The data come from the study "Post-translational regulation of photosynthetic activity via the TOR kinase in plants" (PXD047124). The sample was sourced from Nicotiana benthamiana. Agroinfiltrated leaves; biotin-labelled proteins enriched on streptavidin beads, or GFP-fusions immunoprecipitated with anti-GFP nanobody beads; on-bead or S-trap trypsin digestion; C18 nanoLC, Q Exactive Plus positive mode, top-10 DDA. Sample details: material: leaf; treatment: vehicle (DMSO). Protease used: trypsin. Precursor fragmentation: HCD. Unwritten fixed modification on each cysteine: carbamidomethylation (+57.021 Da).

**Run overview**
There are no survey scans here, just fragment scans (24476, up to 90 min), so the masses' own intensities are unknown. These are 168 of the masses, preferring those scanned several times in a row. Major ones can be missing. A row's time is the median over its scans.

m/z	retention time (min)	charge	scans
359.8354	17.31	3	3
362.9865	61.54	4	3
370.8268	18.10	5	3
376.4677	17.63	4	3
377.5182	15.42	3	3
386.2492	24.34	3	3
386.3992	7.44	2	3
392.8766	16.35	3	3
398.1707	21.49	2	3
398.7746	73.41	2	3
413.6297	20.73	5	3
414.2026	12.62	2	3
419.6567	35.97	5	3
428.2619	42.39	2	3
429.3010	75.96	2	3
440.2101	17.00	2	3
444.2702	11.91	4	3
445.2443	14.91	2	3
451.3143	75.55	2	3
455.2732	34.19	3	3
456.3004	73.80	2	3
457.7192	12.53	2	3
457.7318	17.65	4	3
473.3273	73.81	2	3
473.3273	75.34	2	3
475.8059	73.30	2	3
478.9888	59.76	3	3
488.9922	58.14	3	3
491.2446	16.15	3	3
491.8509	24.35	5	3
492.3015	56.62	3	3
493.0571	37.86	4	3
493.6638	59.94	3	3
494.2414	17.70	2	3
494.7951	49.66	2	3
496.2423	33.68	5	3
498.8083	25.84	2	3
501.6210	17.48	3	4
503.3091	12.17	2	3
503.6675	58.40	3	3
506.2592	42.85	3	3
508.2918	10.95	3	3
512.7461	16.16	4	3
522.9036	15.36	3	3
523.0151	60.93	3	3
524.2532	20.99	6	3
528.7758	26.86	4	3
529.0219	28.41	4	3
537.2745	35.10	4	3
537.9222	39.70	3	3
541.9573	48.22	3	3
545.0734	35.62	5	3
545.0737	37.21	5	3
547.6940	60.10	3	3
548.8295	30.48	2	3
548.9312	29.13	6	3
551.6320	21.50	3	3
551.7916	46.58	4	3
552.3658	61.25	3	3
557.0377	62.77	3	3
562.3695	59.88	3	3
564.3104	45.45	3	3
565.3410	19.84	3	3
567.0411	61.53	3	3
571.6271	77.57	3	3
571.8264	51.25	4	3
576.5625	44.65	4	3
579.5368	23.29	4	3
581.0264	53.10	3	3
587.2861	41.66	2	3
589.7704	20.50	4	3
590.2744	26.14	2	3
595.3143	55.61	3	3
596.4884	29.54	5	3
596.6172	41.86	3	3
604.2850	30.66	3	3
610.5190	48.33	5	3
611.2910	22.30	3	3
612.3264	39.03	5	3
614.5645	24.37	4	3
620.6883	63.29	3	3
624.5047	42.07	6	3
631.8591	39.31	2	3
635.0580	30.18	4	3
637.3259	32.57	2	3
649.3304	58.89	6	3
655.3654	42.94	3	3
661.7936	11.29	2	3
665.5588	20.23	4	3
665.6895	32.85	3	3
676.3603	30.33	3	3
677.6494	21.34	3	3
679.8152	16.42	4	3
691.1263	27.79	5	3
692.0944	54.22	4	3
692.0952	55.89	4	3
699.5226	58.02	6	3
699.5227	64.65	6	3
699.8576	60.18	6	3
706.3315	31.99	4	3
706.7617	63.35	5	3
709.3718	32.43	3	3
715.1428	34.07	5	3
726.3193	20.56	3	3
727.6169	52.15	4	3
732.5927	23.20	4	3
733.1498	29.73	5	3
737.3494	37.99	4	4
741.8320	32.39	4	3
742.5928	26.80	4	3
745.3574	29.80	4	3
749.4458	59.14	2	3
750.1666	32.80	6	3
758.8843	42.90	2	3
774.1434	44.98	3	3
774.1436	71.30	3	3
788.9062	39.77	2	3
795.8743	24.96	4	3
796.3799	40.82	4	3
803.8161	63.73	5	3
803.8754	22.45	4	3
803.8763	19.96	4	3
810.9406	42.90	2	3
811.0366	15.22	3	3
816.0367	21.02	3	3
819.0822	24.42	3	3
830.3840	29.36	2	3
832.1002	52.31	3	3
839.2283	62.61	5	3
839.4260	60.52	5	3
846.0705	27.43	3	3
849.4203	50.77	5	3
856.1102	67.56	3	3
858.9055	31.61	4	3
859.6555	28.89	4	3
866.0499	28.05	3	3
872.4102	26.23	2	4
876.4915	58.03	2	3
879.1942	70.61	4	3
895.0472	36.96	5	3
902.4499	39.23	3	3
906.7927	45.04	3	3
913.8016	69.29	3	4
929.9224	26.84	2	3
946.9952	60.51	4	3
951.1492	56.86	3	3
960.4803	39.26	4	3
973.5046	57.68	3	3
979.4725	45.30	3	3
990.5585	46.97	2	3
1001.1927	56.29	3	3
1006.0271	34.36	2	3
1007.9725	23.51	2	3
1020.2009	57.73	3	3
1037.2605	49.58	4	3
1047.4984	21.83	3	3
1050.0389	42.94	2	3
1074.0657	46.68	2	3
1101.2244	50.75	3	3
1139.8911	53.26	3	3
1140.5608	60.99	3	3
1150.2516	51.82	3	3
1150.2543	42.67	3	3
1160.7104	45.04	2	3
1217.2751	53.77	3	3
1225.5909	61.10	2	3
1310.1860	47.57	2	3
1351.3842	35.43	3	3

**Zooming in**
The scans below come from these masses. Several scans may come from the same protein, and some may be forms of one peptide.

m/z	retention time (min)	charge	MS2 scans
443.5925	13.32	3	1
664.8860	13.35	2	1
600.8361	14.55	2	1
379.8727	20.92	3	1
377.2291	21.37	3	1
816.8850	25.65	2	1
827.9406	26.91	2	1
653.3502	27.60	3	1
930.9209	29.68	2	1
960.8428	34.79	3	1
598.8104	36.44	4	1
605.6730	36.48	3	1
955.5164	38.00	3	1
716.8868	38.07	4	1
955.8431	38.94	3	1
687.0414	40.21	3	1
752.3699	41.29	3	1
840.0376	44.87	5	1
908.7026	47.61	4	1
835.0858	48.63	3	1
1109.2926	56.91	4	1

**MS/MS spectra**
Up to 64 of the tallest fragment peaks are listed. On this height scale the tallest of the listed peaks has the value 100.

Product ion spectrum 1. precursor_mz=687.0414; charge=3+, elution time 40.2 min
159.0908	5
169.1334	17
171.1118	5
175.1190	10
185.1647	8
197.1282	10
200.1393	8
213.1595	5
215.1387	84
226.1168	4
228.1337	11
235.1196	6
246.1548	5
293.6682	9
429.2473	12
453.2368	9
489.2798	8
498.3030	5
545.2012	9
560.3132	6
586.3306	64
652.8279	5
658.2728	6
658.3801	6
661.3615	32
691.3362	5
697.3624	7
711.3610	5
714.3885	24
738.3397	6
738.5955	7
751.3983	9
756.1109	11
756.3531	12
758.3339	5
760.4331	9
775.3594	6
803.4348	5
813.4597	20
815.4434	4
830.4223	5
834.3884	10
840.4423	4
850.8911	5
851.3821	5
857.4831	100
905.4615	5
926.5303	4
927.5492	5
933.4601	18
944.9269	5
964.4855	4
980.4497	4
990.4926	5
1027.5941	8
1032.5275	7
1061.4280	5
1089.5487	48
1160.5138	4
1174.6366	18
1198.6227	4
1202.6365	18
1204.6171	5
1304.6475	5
Ion assignments: 175.1190 -> y1 +R; 560.3132 -> y5; 661.3615 -> y6 +T; 760.4331 -> y7 +V; 857.4831 -> y8 +P; 429.2473 -> y8^2; 1027.5941 -> y10 +GI; 228.1337 -> b3 +AGV; 834.3884 -> b8; 933.4601 -> b9 +V; 1032.5275 -> b10 +V; 1089.5487 -> b11 +G; 1202.6365 -> b12 +I; 200.1393 -> a3; 905.4615 -> a9; 1174.6366 -> a12
Suggested sequence: AGVDRMFGVVGIPVTSLANR
Conf.: firm

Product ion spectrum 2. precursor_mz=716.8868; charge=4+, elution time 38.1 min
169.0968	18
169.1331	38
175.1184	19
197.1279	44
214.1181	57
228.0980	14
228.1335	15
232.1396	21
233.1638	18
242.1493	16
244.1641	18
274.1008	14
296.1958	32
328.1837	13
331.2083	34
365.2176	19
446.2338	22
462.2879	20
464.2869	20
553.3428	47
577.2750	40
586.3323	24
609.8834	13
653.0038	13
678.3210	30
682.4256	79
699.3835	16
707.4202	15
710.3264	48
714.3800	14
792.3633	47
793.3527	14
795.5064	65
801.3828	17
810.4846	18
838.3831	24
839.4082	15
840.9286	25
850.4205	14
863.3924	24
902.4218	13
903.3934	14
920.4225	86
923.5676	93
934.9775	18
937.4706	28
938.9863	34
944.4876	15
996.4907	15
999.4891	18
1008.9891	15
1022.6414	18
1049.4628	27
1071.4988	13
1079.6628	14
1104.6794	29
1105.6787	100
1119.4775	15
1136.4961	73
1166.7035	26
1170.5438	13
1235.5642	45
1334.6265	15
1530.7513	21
Ion assignments: 175.1184 -> y1 +R; 232.1396 -> y2 +G; 331.2083 -> y3 +V; 446.2338 -> y4 +D; 577.2750 -> y5 +M; 678.3210 -> y6 +T; 792.3633 -> y7 +N; 920.4225 -> y9 +GA; 1049.4628 -> y10 +E; 1136.4961 -> y11 +S; 1235.5642 -> y12 +V; 1334.6265 -> y13 +V; 1530.7513 -> y15 +PV; 682.4256 -> b6; 795.5064 -> b7 +L; 923.5676 -> b8 +Q; 462.2879 -> b8^2; 1022.6414 -> b9 +V; 1079.6628 -> b10 +G; 903.3934 -> y9-NH3; 1119.4775 -> y11-NH3; 169.0968 -> int(PA); 169.1331 -> int(PV-CO); 197.1279 -> int(PV); 228.1335 -> int(QV); 242.1493 -> int(LQ); 274.1008 -> int(SEG); 296.1958 -> int(PVV); 365.2176 -> int(PAPV); 464.2869 -> int(PAPVV)
Suggested sequence: IIRDAILQVGSPAPVVVSEGANTMDVGR
Conf.: firm

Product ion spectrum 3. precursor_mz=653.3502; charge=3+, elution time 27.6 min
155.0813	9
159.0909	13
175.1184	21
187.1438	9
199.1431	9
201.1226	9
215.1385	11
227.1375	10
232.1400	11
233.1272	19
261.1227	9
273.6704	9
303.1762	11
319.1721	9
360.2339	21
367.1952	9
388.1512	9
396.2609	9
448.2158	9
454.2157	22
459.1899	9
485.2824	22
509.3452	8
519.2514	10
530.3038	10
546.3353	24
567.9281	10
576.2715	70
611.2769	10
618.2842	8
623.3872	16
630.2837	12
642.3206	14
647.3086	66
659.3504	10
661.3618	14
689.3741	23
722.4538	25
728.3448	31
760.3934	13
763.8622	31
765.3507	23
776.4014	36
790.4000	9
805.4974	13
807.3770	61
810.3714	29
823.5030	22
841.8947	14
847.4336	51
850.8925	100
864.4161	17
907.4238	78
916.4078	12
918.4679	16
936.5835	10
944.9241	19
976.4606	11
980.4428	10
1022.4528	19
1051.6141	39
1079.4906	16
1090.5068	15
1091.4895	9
Ion assignments: 175.1184 -> y1 +R; 232.1400 -> y2 +G; 319.1721 -> y3 +S; 448.2158 -> y4 +E; 519.2514 -> y5 +A; 576.2715 -> y6 +G; 647.3086 -> y7 +A; 810.3714 -> y8 +Y; 907.4238 -> y9 +P; 454.2157 -> y9^2; 1022.4528 -> y10 +D; 396.2609 -> b4; 509.3452 -> b5 +I; 623.3872 -> b6 +N; 722.4538 -> b7 +V; 823.5030 -> b8 +T; 936.5835 -> b9 +I; 1051.6141 -> b10 +D; 630.2837 -> y7-NH3; 805.4974 -> b8-H2O
Suggested sequence: KPAVINVTIDPYAGAESGR
Conf.: firm

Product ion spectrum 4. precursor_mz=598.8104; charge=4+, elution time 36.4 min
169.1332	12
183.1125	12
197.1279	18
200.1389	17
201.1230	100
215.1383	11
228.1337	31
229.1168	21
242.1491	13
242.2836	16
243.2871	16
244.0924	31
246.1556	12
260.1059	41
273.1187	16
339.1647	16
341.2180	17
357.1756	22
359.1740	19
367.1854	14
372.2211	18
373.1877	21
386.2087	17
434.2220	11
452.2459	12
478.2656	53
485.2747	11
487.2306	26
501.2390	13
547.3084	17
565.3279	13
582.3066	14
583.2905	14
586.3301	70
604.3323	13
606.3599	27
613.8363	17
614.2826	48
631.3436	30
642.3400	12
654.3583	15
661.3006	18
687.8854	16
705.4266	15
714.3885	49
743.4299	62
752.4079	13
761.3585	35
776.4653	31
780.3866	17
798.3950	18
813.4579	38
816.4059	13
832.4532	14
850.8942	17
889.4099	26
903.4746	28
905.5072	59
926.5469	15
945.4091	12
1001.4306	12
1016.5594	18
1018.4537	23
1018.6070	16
Ion assignments: 478.2656 -> y4; 606.3599 -> y5 +K; 705.4266 -> y6 +V; 776.4653 -> y7 +A; 905.5072 -> y8 +E; 1018.6070 -> y9 +I; 631.3436 -> y11^2 +DQ; 687.8854 -> y12^2 +L; 752.4079 -> y13^2 +E; 229.1168 -> b2 +DL; 614.2826 -> b6; 761.3585 -> b7 +F; 889.4099 -> b8 +Q; 1018.4537 -> b9 +E; 1001.4306 -> b9-NH3; 201.1230 -> a2; 357.1756 -> int(LDQ)
Suggested sequence: DLGRGDFQELDQIEAVKPFSK
Conf.: firm
Further peaks fit a co-eluting peptide: IHFMLSSYAPVISAEK [z=3] - 434.2220 -> y4; 547.3084 -> y5; 642.3400 -> b5; 743.4299 -> y7; 816.4059 -> b7

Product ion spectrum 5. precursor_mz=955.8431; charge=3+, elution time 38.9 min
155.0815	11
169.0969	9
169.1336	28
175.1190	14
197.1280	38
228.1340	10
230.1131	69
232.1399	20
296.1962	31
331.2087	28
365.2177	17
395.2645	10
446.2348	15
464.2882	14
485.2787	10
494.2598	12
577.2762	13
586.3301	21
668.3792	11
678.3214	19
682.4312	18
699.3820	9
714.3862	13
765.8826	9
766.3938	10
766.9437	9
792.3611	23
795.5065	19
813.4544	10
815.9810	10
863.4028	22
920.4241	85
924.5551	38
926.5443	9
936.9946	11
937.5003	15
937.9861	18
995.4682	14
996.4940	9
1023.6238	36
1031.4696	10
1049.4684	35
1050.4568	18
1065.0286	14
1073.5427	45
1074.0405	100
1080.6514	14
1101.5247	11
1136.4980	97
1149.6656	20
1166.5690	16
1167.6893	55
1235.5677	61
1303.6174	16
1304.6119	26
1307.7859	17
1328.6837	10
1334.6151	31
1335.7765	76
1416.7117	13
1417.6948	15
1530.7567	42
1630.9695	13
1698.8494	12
Relative to scan 2, this peptide measures about 0.99 Da heavier. Shared peaks include that scan's y5, y6, y7, y9, y10, y11, y12 and y15. Shifted by that mass: that scan's b8 to 924.5551, b9 to 1023.6238, b10 to 1080.6514.
Ion assignments: 175.1190 -> y1 +R; 232.1399 -> y2 +G; 331.2087 -> y3 +V; 446.2348 -> y4 +D; 577.2762 -> y5 +M; 678.3214 -> y6 +T; 792.3611 -> y7 +N; 863.4028 -> y8 +A; 920.4241 -> y9 +G; 1049.4684 -> y10 +E; 1136.4980 -> y11 +S; 1235.5677 -> y12 +V; 1530.7567 -> y15 +PVV; 765.8826 -> y15^2; 1698.8494 -> y17 +PA; 682.4312 -> b6; 795.5065 -> b7 +L; 924.5551 -> b8 +Q[Deamidated]; 1023.6238 -> b9 +V; 1080.6514 -> b10 +G; 1335.7765 -> b13 +SPA; 668.3792 -> b13^2; 1630.9695 -> b16 +PVV; 815.9810 -> b16^2; 1031.4696 -> y10-H2O; 1149.6656 -> b11-H2O; 169.0969 -> int(PA); 169.1336 -> int(PV-CO); 197.1280 -> int(PV); 296.1962 -> int(PVV); 365.2177 -> int(PAPV); 395.2645 -> int(PVVV); 464.2882 -> int(PAPVV)
Suggested sequence: IIRDAILQ[Deamidated]VGSPAPVVVSEGANTMDVGR
Conf.: firm

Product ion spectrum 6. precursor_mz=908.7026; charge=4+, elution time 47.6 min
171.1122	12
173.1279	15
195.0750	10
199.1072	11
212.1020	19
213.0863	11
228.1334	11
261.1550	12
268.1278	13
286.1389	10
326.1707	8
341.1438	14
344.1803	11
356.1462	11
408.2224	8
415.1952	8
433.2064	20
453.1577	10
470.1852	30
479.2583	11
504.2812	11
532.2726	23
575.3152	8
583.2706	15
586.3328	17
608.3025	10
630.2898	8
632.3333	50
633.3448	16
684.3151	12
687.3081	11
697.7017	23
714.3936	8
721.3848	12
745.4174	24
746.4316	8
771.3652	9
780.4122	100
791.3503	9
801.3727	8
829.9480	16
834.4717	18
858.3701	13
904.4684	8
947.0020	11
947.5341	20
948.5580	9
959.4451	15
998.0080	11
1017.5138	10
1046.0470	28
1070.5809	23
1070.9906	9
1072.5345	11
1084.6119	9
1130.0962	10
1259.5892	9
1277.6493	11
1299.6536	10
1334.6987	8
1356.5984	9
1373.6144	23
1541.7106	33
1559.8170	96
Ion assignments: 261.1550 -> y3 +GGK; 408.2224 -> y4 +F; 479.2583 -> y5 +A; 608.3025 -> y6 +E; 721.3848 -> y7 +I; 834.4717 -> y8 +L; 1084.6119 -> y10 +HL; 1334.6987 -> y12 +SY; 1559.8170 -> y15 +PGA; 780.4122 -> y15^2; 829.9480 -> y16^2 +V; 947.0020 -> y18^2 +SF; 1046.0470 -> y20^2 +PT; 697.7017 -> y20^3; 1130.0962 -> y22^2 +PA; 212.1020 -> b2 +NP; 341.1438 -> b3 +E; 470.1852 -> b4 +E; 583.2706 -> b5 +I; 684.3151 -> b6 +T; 1373.6144 -> b12; 687.3081 -> b12^2; 1541.7106 -> b14 +PA; 771.3652 -> b14^2; 195.0750 -> b2-NH3; 453.1577 -> b4-NH3; 1356.5984 -> b12-NH3; 171.1122 -> int(PT-CO); 199.1072 -> int(PT); 213.0863 -> int(DP); 268.1278 -> int(PTS-H2O); 286.1389 -> int(PTS); 326.1707 -> int(EIT-H2O); 344.1803 -> int(EIT); 356.1462 -> int(PEE); 433.2064 -> int(PTSF); 532.2726 -> int(PTSFV)
Suggested sequence: NPEEITGPYKEDPAPTSFVPGASYHLLIEAFGGK
Conf.: firm

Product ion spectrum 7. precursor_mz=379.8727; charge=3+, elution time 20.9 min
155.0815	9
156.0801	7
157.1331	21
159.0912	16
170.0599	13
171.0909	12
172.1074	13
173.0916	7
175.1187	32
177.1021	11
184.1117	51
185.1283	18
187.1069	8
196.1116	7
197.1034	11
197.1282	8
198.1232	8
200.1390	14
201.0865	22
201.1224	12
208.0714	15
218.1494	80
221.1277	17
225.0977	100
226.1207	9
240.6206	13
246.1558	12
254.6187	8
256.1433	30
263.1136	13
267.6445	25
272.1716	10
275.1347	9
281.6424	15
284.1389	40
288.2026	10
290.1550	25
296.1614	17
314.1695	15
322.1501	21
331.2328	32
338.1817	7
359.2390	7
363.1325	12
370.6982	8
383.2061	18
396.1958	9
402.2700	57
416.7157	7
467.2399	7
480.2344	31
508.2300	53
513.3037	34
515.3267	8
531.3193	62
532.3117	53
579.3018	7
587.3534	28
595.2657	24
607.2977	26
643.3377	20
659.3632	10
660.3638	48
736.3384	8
Ion assignments: 218.1494 -> y2 +AK; 331.2328 -> y3 +L; 402.2700 -> y4 +A; 225.0977 -> b2 +SH; 322.1501 -> b3 +P; 508.2300 -> b4 +W; 254.6187 -> b4^2; 607.2977 -> b5 +V; 736.3384 -> b6 +E; 200.1390 -> y2-H2O; 201.1224 -> y2-NH3; 513.3037 -> y5-H2O; 197.1034 -> a2; 480.2344 -> a4; 579.3018 -> a5; 296.1614 -> int(EAL-H2O); 314.1695 -> int(EAL); 383.2061 -> int(PWV); 159.0912 -> imm. W
Suggested sequence: SHPWVEALAK
Conf.: firm

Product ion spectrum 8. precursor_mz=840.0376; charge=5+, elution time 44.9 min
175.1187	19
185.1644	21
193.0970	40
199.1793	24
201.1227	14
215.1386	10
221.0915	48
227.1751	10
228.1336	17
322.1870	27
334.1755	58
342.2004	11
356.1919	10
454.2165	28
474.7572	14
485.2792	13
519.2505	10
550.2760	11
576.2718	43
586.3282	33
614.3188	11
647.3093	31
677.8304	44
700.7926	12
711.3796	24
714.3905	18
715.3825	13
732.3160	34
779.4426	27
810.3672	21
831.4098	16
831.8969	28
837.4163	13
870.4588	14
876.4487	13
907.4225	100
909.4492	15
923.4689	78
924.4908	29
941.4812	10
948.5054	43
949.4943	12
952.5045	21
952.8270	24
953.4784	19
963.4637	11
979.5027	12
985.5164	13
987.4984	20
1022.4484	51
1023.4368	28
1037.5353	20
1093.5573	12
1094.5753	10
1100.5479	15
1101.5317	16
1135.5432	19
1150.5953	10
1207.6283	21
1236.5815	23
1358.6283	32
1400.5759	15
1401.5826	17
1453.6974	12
Ion assignments: 175.1187 -> y1 +R; 519.2505 -> y5; 576.2718 -> y6 +G; 647.3093 -> y7 +A; 810.3672 -> y8 +Y; 907.4225 -> y9 +P; 454.2165 -> y9^2; 1022.4484 -> y10 +D; 1135.5432 -> y11 +I; 1236.5815 -> y12 +T; 221.0915 -> b2 +GY; 334.1755 -> b3 +L; 193.0970 -> a2
Suggested sequence: GYLVGTPDELRSALSESFSARKPAVINVTIDPYAGAESGR isolated at M+2
Conf.: good

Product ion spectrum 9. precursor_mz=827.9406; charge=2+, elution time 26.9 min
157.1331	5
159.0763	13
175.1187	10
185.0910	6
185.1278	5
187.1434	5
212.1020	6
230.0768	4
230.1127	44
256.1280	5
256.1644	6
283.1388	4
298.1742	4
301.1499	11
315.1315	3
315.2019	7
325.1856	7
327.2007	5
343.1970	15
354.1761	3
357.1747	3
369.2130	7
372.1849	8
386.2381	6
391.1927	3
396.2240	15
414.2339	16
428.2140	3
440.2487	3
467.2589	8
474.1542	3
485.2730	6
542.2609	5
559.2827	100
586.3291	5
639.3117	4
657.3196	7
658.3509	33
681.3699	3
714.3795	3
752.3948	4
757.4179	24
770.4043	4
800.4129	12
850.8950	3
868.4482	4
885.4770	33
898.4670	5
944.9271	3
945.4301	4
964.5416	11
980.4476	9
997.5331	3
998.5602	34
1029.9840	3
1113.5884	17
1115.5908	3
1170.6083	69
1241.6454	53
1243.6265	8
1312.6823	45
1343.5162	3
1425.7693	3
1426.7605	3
Ion assignments: 175.1187 -> y1 +R; 391.1927 -> y3 +SE; 559.2827 -> y5 +PA; 658.3509 -> y6 +V; 1425.7693 -> y14; 159.0763 -> b2 +SA; 230.1127 -> b3 +A; 997.5331 -> b11; 542.2609 -> y5-NH3; 212.1020 -> b3-H2O; 256.1280 -> int(PAS); 315.1315 -> int(AAGD); 357.1747 -> int(DLQ); 1426.7605 -> y14 iso1
Suggested sequence: SAAVAAGDLQLVPASER
Conf.: good
Other possibilities: SAAAVAGDLQLVPASER - speculative

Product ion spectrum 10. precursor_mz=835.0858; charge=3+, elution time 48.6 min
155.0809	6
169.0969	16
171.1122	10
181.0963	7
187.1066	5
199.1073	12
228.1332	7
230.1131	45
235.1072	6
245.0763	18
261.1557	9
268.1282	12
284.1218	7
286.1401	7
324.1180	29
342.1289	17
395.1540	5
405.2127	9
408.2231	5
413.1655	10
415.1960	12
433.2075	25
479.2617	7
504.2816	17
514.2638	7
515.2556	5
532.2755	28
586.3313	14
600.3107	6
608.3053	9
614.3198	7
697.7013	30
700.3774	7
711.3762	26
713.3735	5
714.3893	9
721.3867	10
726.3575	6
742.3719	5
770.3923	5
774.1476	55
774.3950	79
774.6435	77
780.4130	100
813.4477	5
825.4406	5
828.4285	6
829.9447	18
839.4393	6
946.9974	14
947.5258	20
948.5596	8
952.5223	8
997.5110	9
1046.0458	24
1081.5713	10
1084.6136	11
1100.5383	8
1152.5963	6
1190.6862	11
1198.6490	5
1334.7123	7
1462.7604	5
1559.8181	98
Against scan 6, this peptide measures about 1128.55 Da lighter. Shared peaks include that scan's y7, y10, y12, y15, y15^2, y16^2, y18^2 and y20^2. Moved by the same mass: that scan's b12 to 245.0763 (b2 here), b14 to 413.1655 (b4 here).
Ion assignments: 261.1557 -> y3 +GGK; 408.2231 -> y4 +F; 479.2617 -> y5 +A; 608.3053 -> y6 +E; 721.3867 -> y7 +I; 1084.6136 -> y10 +HLL; 1334.7123 -> y12 +SY; 1462.7604 -> y14 +GA; 1559.8181 -> y15 +P; 780.4130 -> y15^2; 829.9447 -> y16^2 +V; 946.9974 -> y18^2 +SF; 1046.0458 -> y20^2 +PT; 1081.5713 -> y21^2 +A; 245.0763 -> b2 +ED; 342.1289 -> b3 +P; 413.1655 -> b4 +A; 187.1066 -> y2-NH3; 324.1180 -> b3-H2O; 395.1540 -> b4-H2O; 268.1282 -> int(PTS-H2O); 284.1218 -> int(DPA); 286.1401 -> int(PTS); 433.2075 -> int(PTSF); 532.2755 -> int(PTSFV)
Suggested sequence: EDPAPTSFVPGASYHLLIEAFGGK
Conf.: firm

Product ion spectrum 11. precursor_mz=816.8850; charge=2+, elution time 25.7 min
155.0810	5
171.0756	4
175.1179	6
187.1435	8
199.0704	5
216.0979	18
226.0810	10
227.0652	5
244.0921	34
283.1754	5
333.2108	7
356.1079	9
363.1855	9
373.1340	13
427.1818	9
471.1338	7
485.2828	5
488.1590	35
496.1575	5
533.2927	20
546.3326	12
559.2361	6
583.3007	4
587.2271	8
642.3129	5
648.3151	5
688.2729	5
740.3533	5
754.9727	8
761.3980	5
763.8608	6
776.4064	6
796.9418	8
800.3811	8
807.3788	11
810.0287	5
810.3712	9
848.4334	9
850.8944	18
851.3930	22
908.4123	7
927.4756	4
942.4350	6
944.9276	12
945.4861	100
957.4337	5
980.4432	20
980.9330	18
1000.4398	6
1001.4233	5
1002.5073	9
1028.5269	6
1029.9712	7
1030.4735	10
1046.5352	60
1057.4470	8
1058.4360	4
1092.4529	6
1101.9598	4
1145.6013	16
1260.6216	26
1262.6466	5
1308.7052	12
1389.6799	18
Ion assignments: 363.1855 -> y3 +SEK; 533.2927 -> y5 +GL; 648.3151 -> y6 +D; 761.3980 -> y7 +L; 848.4334 -> y8 +S; 945.4861 -> y9 +P; 1046.5352 -> y10 +T; 1145.6013 -> y11 +V; 1260.6216 -> y12 +D; 1389.6799 -> y13 +E; 244.0921 -> b2 +NE; 373.1340 -> b3 +E; 488.1590 -> b4 +D; 587.2271 -> b5 +V; 688.2729 -> b6 +T; 927.4756 -> y9-H2O; 1028.5269 -> y10-H2O; 226.0810 -> b2-H2O; 227.0652 -> b2-NH3; 356.1079 -> b3-NH3; 471.1338 -> b4-NH3; 216.0979 -> a2; 559.2361 -> a5
Suggested sequence: NEEDVTPSLDGLSEK
Conf.: firm

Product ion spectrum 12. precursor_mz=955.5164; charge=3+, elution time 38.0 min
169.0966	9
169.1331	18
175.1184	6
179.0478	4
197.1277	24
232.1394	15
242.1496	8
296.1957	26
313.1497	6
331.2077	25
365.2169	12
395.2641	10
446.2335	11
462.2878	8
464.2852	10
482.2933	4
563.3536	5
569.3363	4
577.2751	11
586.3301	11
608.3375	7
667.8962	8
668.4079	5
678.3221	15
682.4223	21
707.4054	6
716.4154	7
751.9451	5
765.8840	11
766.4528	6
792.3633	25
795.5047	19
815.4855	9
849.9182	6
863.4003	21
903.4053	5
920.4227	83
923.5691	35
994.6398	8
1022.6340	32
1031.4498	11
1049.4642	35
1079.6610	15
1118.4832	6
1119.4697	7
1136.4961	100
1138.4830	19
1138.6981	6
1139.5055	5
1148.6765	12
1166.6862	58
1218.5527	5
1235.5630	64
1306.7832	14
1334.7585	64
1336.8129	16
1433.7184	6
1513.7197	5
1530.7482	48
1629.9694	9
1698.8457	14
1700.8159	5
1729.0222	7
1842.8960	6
The same neutral mass as scan 2, at another charge and at about the same time. Shared peaks include scan 2's y5, y6, y7, y9, y10, y11, y12 and y15.
Ion assignments: 175.1184 -> y1 +R; 232.1394 -> y2 +G; 331.2077 -> y3 +V; 446.2335 -> y4 +D; 577.2751 -> y5 +M; 678.3221 -> y6 +T; 792.3633 -> y7 +N; 863.4003 -> y8 +A; 920.4227 -> y9 +G; 1049.4642 -> y10 +E; 1136.4961 -> y11 +S; 1235.5630 -> y12 +V; 1530.7482 -> y15 +PVV; 765.8840 -> y15^2; 1698.8457 -> y17 +PA; 849.9182 -> y17^2; 1842.8960 -> y19 +GS; 569.3363 -> b5; 682.4223 -> b6 +I; 795.5047 -> b7 +L; 923.5691 -> b8 +Q; 462.2878 -> b8^2; 1022.6340 -> b9 +V; 1079.6610 -> b10 +G; 1166.6862 -> b11 +S; 667.8962 -> b13^2 +PA; 716.4154 -> b14^2 +P; 1629.9694 -> b16 +VV; 815.4855 -> b16^2; 1729.0222 -> b17 +V; 903.4053 -> y9-NH3; 1031.4498 -> y10-H2O; 1118.4832 -> y11-H2O; 1119.4697 -> y11-NH3; 1513.7197 -> y15-NH3; 1148.6765 -> b11-H2O; 707.4054 -> b14-H2O^2; 994.6398 -> a9; 1138.6981 -> a11; 169.0966 -> int(PA); 169.1331 -> int(PV-CO); 197.1277 -> int(PV); 242.1496 -> int(LQ); 296.1957 -> int(PVV); 313.1497 -> int(GSPA); 365.2169 -> int(PAPV); 395.2641 -> int(PVVV); 464.2852 -> int(PAPVV); 482.2933 -> int(PVVVS); 563.3536 -> int(PAPVVV)
Suggested sequence: IIRDAILQVGSPAPVVVSEGANTMDVGR
Conf.: firm

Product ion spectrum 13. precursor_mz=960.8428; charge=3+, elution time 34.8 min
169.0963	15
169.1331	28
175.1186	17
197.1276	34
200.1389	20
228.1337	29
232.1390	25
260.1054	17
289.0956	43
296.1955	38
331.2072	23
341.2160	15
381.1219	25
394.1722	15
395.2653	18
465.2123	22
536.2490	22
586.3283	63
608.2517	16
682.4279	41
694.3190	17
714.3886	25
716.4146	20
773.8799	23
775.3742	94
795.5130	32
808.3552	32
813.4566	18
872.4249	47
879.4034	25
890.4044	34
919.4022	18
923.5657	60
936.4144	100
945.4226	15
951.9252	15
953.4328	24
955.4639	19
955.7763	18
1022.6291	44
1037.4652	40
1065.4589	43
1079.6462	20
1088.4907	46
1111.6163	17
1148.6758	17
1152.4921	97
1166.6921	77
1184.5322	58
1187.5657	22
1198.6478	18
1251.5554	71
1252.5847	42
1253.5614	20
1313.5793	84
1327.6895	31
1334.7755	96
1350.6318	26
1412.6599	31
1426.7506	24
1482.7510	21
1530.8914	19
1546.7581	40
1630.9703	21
Relative to scan 12, this peptide measures about 15.98 Da heavier. Shared peaks include scan 12's b8, b9, b10, b11, b14^2, y1, y2 and y3. Shifted by that mass: that scan's y7 to 808.3552, y9 to 936.4144, y10 to 1065.4589, y11 to 1152.4921, y12 to 1251.5554.
Ion assignments: 175.1186 -> y1 +R; 232.1390 -> y2 +G; 331.2072 -> y3 +V; 694.3190 -> y6 +TM[Oxidation]D; 808.3552 -> y7 +N; 879.4034 -> y8 +A; 936.4144 -> y9 +G; 1065.4589 -> y10 +E; 1152.4921 -> y11 +S; 1251.5554 -> y12 +V; 1350.6318 -> y13 +V; 1546.7581 -> y15 +PV; 773.8799 -> y15^2; 1327.6895 -> y26^2; 682.4279 -> b6; 795.5130 -> b7 +L; 923.5657 -> b8 +Q; 1022.6291 -> b9 +V; 1079.6462 -> b10 +G; 1166.6921 -> b11 +S; 1334.7755 -> b13 +PA; 716.4146 -> b14^2 +P; 1530.8914 -> b15 +V; 872.4249 -> y9-CH4SO; 919.4022 -> y9-NH3; 1088.4907 -> y11-CH4SO; 1187.5657 -> y12-CH4SO; 1482.7510 -> y15-CH4SO; 1148.6758 -> b11-H2O; 169.0963 -> int(PA); 169.1331 -> int(PV-CO); 197.1276 -> int(PV); 200.1389 -> int(QV-CO); 228.1337 -> int(QV); 296.1955 -> int(PVV); 341.2160 -> int(LQV); 395.2653 -> int(PVVV)
Suggested sequence: IIRDAILQVGSPAPVVVSEGANTM[Oxidation]DVGR
Conf.: firm

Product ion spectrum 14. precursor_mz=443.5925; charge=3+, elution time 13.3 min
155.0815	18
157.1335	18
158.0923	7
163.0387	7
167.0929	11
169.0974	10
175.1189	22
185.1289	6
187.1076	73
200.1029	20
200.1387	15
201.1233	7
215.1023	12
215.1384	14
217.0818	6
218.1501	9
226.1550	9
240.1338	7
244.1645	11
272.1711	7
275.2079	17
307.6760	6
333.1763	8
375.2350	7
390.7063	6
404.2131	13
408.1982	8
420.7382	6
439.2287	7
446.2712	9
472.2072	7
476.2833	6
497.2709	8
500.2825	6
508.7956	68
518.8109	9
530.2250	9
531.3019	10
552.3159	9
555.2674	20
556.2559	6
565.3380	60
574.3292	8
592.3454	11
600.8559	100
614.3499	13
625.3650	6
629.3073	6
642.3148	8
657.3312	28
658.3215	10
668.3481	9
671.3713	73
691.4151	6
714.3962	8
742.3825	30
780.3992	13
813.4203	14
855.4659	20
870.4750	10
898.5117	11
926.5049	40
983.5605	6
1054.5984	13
Ion assignments: 275.2079 -> y2 +KK; 508.7956 -> y9^2; 565.3380 -> y10^2 +I; 600.8559 -> y11^2 +A; 200.1029 -> b3 +GAA; 500.2825 -> y9-NH3^2; 592.3454 -> y11-NH3^2
Suggested sequence: GAAISRAENALKK
Conf.: good
Further peaks fit a co-eluting peptide: DVGPIAGEK [z=2] - 215.1023 -> b2; 333.1763 -> y3; 404.2131 -> y4; 614.3499 -> y6; 671.3713 -> y7

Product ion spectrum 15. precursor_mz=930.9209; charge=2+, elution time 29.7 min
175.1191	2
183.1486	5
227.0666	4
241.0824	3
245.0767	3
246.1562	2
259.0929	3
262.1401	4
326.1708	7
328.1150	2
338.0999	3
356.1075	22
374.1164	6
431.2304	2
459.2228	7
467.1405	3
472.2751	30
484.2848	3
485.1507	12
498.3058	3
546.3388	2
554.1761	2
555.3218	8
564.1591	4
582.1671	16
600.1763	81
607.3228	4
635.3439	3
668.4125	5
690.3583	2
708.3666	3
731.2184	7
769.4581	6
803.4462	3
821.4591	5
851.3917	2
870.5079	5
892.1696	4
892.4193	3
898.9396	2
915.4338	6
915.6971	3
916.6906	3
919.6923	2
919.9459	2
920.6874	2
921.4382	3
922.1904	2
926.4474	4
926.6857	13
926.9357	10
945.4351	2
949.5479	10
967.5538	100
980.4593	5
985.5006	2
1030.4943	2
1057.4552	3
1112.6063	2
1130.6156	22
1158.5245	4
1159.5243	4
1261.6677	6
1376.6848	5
Ion assignments: 498.3058 -> y4; 555.3218 -> y5 +G; 668.4125 -> y6 +L; 769.4581 -> y7 +T; 870.5079 -> y8 +T; 967.5538 -> y9 +P; 484.2848 -> y9^2; 1130.6156 -> y10 +Y; 1261.6677 -> y11 +M; 1376.6848 -> y12 +D; 227.0666 -> b2 +[Gln->pyro-Glu]-QD; 356.1075 -> b3 +E; 485.1507 -> b4 +E; 600.1763 -> b5 +D; 731.2184 -> b6 +M; 949.5479 -> y9-H2O; 1112.6063 -> y10-H2O; 338.0999 -> b3-H2O; 467.1405 -> b4-H2O; 582.1671 -> b5-H2O; 328.1150 -> a3; 241.0824 -> int(EE-H2O); 245.0767 -> int(DE); 259.0929 -> int(EE); 374.1164 -> int(DEE); 607.3228 -> int(PTTLGH)
Suggested sequence: [Gln->pyro-Glu]-QDEEDMYPTTLGHTIK
Conf.: firm

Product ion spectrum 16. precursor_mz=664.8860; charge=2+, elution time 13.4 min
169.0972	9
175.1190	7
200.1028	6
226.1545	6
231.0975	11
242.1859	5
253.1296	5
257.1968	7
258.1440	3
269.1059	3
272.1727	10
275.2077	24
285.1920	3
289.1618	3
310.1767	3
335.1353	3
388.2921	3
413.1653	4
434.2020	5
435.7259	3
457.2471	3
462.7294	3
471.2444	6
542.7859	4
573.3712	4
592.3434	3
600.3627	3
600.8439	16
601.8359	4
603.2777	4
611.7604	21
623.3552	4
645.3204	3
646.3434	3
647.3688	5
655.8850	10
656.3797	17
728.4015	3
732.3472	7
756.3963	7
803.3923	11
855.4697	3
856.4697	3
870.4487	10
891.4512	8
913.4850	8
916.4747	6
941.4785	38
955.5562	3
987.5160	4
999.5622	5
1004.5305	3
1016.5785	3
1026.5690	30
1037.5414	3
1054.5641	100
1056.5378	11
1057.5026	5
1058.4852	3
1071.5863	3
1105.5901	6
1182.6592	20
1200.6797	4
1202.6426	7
Ion assignments: 275.2077 -> y2 +KK; 388.2921 -> y3 +L; 573.3712 -> y5 +NA; 1016.5785 -> y9; 200.1028 -> b3 +GAA; 756.3963 -> b8; 870.4487 -> b9 +N; 435.7259 -> b9^2; 941.4785 -> b10 +A; 471.2444 -> b10^2; 1054.5641 -> b11 +L; 1182.6592 -> b12 +K; 257.1968 -> y2-H2O; 999.5622 -> y9-NH3; 592.3434 -> y11-NH3^2; 462.7294 -> b10-NH3^2; 1037.5414 -> b11-NH3; 728.4015 -> a8; 913.4850 -> a10; 1026.5690 -> a11; 655.8850 -> precursor-H2O^2; 242.1859 -> int(LK)
Suggested sequence: GAAISRAENALKK
Conf.: firm

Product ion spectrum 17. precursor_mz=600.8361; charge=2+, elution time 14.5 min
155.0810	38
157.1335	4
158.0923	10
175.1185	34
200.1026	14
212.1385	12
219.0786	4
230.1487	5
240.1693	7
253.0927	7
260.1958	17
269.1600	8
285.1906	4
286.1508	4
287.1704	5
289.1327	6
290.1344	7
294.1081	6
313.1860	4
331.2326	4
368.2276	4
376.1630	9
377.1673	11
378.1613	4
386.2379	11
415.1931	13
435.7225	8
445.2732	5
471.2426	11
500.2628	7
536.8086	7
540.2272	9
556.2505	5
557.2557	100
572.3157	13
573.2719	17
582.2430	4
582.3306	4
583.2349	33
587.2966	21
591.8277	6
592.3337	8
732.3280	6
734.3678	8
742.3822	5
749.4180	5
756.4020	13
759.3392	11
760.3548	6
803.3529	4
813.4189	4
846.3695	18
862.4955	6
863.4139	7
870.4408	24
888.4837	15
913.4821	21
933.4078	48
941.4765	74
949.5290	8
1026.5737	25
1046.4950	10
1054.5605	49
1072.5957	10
Relative to scan 16, this peptide measures about 128.10 Da lighter. Recurring here: scan 16's b3, b8, b9, b9^2, b10, b10^2 and b11. Shifted by that mass: scan 16's y3 to 260.1958 (y2 here), y5 to 445.2732 (y4 here), y9 to 888.4837 (y8 here).
Ion assignments: 260.1958 -> y2 +LK; 331.2326 -> y3 +A; 445.2732 -> y4 +N; 888.4837 -> y8; 536.8086 -> y10^2 +AI; 200.1026 -> b3 +GAA; 313.1860 -> b4 +I; 756.4020 -> b8; 870.4408 -> b9 +N; 435.7225 -> b9^2; 941.4765 -> b10 +A; 471.2426 -> b10^2; 1054.5605 -> b11 +L; 285.1906 -> a4; 913.4821 -> a10; 591.8277 -> precursor-H2O^2; 592.3337 -> precursor-H2O^2 iso1
Suggested sequence: GAAISRAENALK
Conf.: firm

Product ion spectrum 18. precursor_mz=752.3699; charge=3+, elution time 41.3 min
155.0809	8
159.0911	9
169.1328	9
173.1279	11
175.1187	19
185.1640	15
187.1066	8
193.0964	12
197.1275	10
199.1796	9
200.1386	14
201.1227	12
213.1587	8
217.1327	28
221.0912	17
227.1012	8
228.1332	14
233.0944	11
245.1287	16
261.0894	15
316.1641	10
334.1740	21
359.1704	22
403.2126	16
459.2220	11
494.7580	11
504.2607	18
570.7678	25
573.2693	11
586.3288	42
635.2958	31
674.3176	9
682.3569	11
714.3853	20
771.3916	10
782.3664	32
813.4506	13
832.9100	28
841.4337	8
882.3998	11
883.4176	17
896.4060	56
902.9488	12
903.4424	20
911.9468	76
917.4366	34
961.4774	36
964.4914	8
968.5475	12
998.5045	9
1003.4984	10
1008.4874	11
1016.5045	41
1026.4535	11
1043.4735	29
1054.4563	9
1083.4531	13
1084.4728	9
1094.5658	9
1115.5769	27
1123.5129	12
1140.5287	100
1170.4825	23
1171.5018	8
Ion assignments: 175.1187 -> y1 +R; 403.2126 -> y3 +PM; 504.2607 -> y4 +T; 635.2958 -> y5 +M; 782.3664 -> y6 +F; 896.4060 -> y7 +N; 1043.4735 -> y8 +F; 1140.5287 -> y9 +P; 570.7678 -> y9^2; 674.3176 -> b6; 917.4366 -> b8 +KD; 459.2220 -> b8^2; 1016.5045 -> b9 +V; 1115.5769 -> b10 +V; 1026.4535 -> y8-NH3; 1123.5129 -> y9-NH3; 227.1012 -> b2-CH4SO; 998.5045 -> b9-H2O; 359.1704 -> int(PFN)
Suggested sequence: M[Oxidation]E[Methyl]AQLAKDVVPFNFMTPMR
Conf.: tentative
Other possibilities: M[Oxidation]EAQLAKD[Methyl]VVPFNFMTPMR - speculative; M[Oxidation]EAQLAK[Methyl]DVVPFNFMTPMR - speculative

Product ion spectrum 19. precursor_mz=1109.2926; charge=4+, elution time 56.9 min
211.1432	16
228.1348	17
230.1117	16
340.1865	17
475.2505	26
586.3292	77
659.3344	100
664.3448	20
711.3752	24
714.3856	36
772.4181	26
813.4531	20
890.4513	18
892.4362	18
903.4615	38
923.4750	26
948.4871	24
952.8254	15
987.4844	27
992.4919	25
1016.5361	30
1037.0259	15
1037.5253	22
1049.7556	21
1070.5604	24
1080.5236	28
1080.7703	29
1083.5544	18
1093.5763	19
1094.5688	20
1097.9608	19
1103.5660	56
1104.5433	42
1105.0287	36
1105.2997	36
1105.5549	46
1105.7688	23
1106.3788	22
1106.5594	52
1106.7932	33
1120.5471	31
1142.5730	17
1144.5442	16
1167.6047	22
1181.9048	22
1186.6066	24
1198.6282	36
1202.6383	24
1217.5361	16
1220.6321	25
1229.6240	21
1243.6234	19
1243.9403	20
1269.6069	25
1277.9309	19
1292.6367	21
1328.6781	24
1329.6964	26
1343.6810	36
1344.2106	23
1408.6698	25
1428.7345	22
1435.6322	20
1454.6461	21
Ion assignments: 475.2505 -> y4; 992.4919 -> y9; 1120.5471 -> y10 +Q; 948.4871 -> y17^2; 1105.5549 -> y30^3; 1243.6234 -> y34^3; 1292.6367 -> y35^3 +F; 1080.5236 -> y39^4; 211.1432 -> b2 +IP; 890.4513 -> b8; 1104.5433 -> precursor-NH3^4; 1080.7703 -> y39^4 iso1
Suggested sequence: IPSCVFSVLDWAVSGRPGGCYLDLPTDVLHQTISESEAQK isolated at M+2
Conf.: tentative

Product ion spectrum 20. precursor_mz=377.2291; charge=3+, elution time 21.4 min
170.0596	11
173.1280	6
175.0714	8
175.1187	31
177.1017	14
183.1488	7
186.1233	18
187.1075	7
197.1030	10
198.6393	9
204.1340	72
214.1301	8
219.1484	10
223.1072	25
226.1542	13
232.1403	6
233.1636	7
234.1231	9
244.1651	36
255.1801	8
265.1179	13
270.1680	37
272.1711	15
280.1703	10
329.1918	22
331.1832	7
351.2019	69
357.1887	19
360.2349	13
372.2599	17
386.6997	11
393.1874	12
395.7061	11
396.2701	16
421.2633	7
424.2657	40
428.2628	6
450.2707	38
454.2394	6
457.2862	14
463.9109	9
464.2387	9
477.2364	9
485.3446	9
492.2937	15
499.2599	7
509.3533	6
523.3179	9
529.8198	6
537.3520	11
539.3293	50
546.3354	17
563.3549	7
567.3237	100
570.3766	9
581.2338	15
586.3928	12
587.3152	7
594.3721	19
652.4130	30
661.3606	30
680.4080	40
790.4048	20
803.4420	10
Ion assignments: 204.1340 -> y2 +GK; 351.2019 -> y3 +F; 450.2707 -> y4 +V; 563.3549 -> y5 +I; 529.8198 -> y9^2; 357.1887 -> b3 +AER; 454.2394 -> b4 +P; 567.3237 -> b5 +L; 680.4080 -> b6 +I; 186.1233 -> y2-H2O; 187.1075 -> y2-NH3; 329.1918 -> a3; 539.3293 -> a5; 652.4130 -> a6
Suggested sequence: AERPLIVFGK
Conf.: firm

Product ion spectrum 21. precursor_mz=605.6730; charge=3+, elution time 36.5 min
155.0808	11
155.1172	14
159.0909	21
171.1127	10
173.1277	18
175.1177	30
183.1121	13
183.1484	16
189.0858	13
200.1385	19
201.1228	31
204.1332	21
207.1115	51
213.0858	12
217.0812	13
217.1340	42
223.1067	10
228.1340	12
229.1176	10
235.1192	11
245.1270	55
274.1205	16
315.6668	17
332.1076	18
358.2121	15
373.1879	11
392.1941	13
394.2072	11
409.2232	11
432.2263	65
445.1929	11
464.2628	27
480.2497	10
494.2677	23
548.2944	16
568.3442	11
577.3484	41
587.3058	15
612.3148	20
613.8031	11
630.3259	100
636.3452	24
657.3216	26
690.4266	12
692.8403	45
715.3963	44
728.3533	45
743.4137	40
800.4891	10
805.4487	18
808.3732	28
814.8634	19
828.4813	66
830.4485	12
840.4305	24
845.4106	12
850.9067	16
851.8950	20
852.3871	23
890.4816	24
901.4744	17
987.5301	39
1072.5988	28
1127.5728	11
Ion assignments: 204.1332 -> y2 +GK; 432.2263 -> y4 +PM; 630.3259 -> y6 +PT; 315.6668 -> y6^2; 743.4137 -> y7 +L; 890.4816 -> y8 +F; 987.5301 -> y9 +P; 494.2677 -> y9^2; 715.3963 -> b7; 828.4813 -> b8 +I; 1072.5988 -> b10 +PF; 612.3148 -> y6-H2O; 800.4891 -> a8; 358.2121 -> int(IPF)
Suggested sequence: KLVESTGIPFLPTPMGK
Conf.: good

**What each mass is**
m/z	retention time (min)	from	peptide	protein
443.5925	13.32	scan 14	GAAISRAENALKK	2-hydroxyacyl-CoA lyase (A0A1U7V9V6)
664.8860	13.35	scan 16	GAAISRAENALKK	2-hydroxyacyl-CoA lyase (A0A1U7V9V6)
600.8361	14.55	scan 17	GAAISRAENALK	2-hydroxyacyl-CoA lyase (A0A1U7V9V6)
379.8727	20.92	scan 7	SHPWVEALAK	2-hydroxyacyl-CoA lyase (A0A1U7V9V6)
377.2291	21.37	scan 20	AERPLIVFGK	2-hydroxyacyl-CoA lyase (A0A1U7V9V6)
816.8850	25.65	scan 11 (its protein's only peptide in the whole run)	NEEDVTPSLDGLSEK	Probable steroid-binding protein 3 (A0A1U7WF42) (rests on one peptide)
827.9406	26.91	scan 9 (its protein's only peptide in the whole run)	SAAVAAGDLQLVPASER	PRKR-interacting protein 1 (A0A1S3ZQU4) (rests on one peptide)
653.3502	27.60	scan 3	KPAVINVTIDPYAGAESGR	2-hydroxyacyl-CoA lyase (A0A1U7V9V6)
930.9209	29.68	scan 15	[Gln->pyro-Glu]-QDEEDMYPTTLGHTIK	Suppressor of mec-8 and unc-52 protein homolog 1-like (A0A1U7VQJ0)
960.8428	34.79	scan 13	IIRDAILQVGSPAPVVVSEGANTM[Oxidation]DVGR	2-hydroxyacyl-CoA lyase (A0A1U7V9V6)
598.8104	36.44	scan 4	DLGRGDFQELDQIEAVKPFSK	2-hydroxyacyl-CoA lyase (A0A1U7V9V6)
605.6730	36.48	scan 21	KLVESTGIPFLPTPMGK	2-hydroxyacyl-CoA lyase (A0A1U7V9V6)
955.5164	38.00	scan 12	IIRDAILQVGSPAPVVVSEGANTMDVGR	2-hydroxyacyl-CoA lyase (A0A1U7V9V6)
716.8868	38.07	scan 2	IIRDAILQVGSPAPVVVSEGANTMDVGR	2-hydroxyacyl-CoA lyase (A0A1U7V9V6)
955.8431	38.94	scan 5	IIRDAILQ[Deamidated]VGSPAPVVVSEGANTMDVGR	2-hydroxyacyl-CoA lyase (A0A1U7V9V6)
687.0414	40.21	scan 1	AGVDRMFGVVGIPVTSLANR	2-hydroxyacyl-CoA lyase (A0A1U7V9V6)
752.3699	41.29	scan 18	M[Oxidation]E[Methyl]AQLAKDVVPFNFMTPMR (site uncertain)	2-hydroxyacyl-CoA lyase (A0A1U7V9V6)
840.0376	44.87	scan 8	GYLVGTPDELRSALSESFSARKPAVINVTIDPYAGAESGR isolated at M+2	2-hydroxyacyl-CoA lyase (A0A1U7V9V6)
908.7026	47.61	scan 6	NPEEITGPYKEDPAPTSFVPGASYHLLIEAFGGK	2-hydroxyacyl-CoA lyase (A0A1U7V9V6)
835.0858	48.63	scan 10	EDPAPTSFVPGASYHLLIEAFGGK	2-hydroxyacyl-CoA lyase (A0A1U7V9V6)
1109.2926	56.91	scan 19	IPSCVFSVLDWAVSGRPGGCYLDLPTDVLHQTISESEAQK isolated at M+2 (uncertain)	2-hydroxyacyl-CoA lyase (A0A1U7V9V6), if the peptide is right

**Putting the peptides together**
- Scans 1, 2, 3, 4, 5, 6, 7, 8, 10, 12, 13, 14, 16, 17, 18, 20 and 21: 13 peptides of 2-hydroxyacyl-CoA lyase (LOC104211662, A0A1U7V9V6, Nicotiana sylvestris). These scans cover residues 6-25, 95-115, 199-237, 331-340, 349-395 and 477-550 of its 555 residues. Scan 19 may belong here too.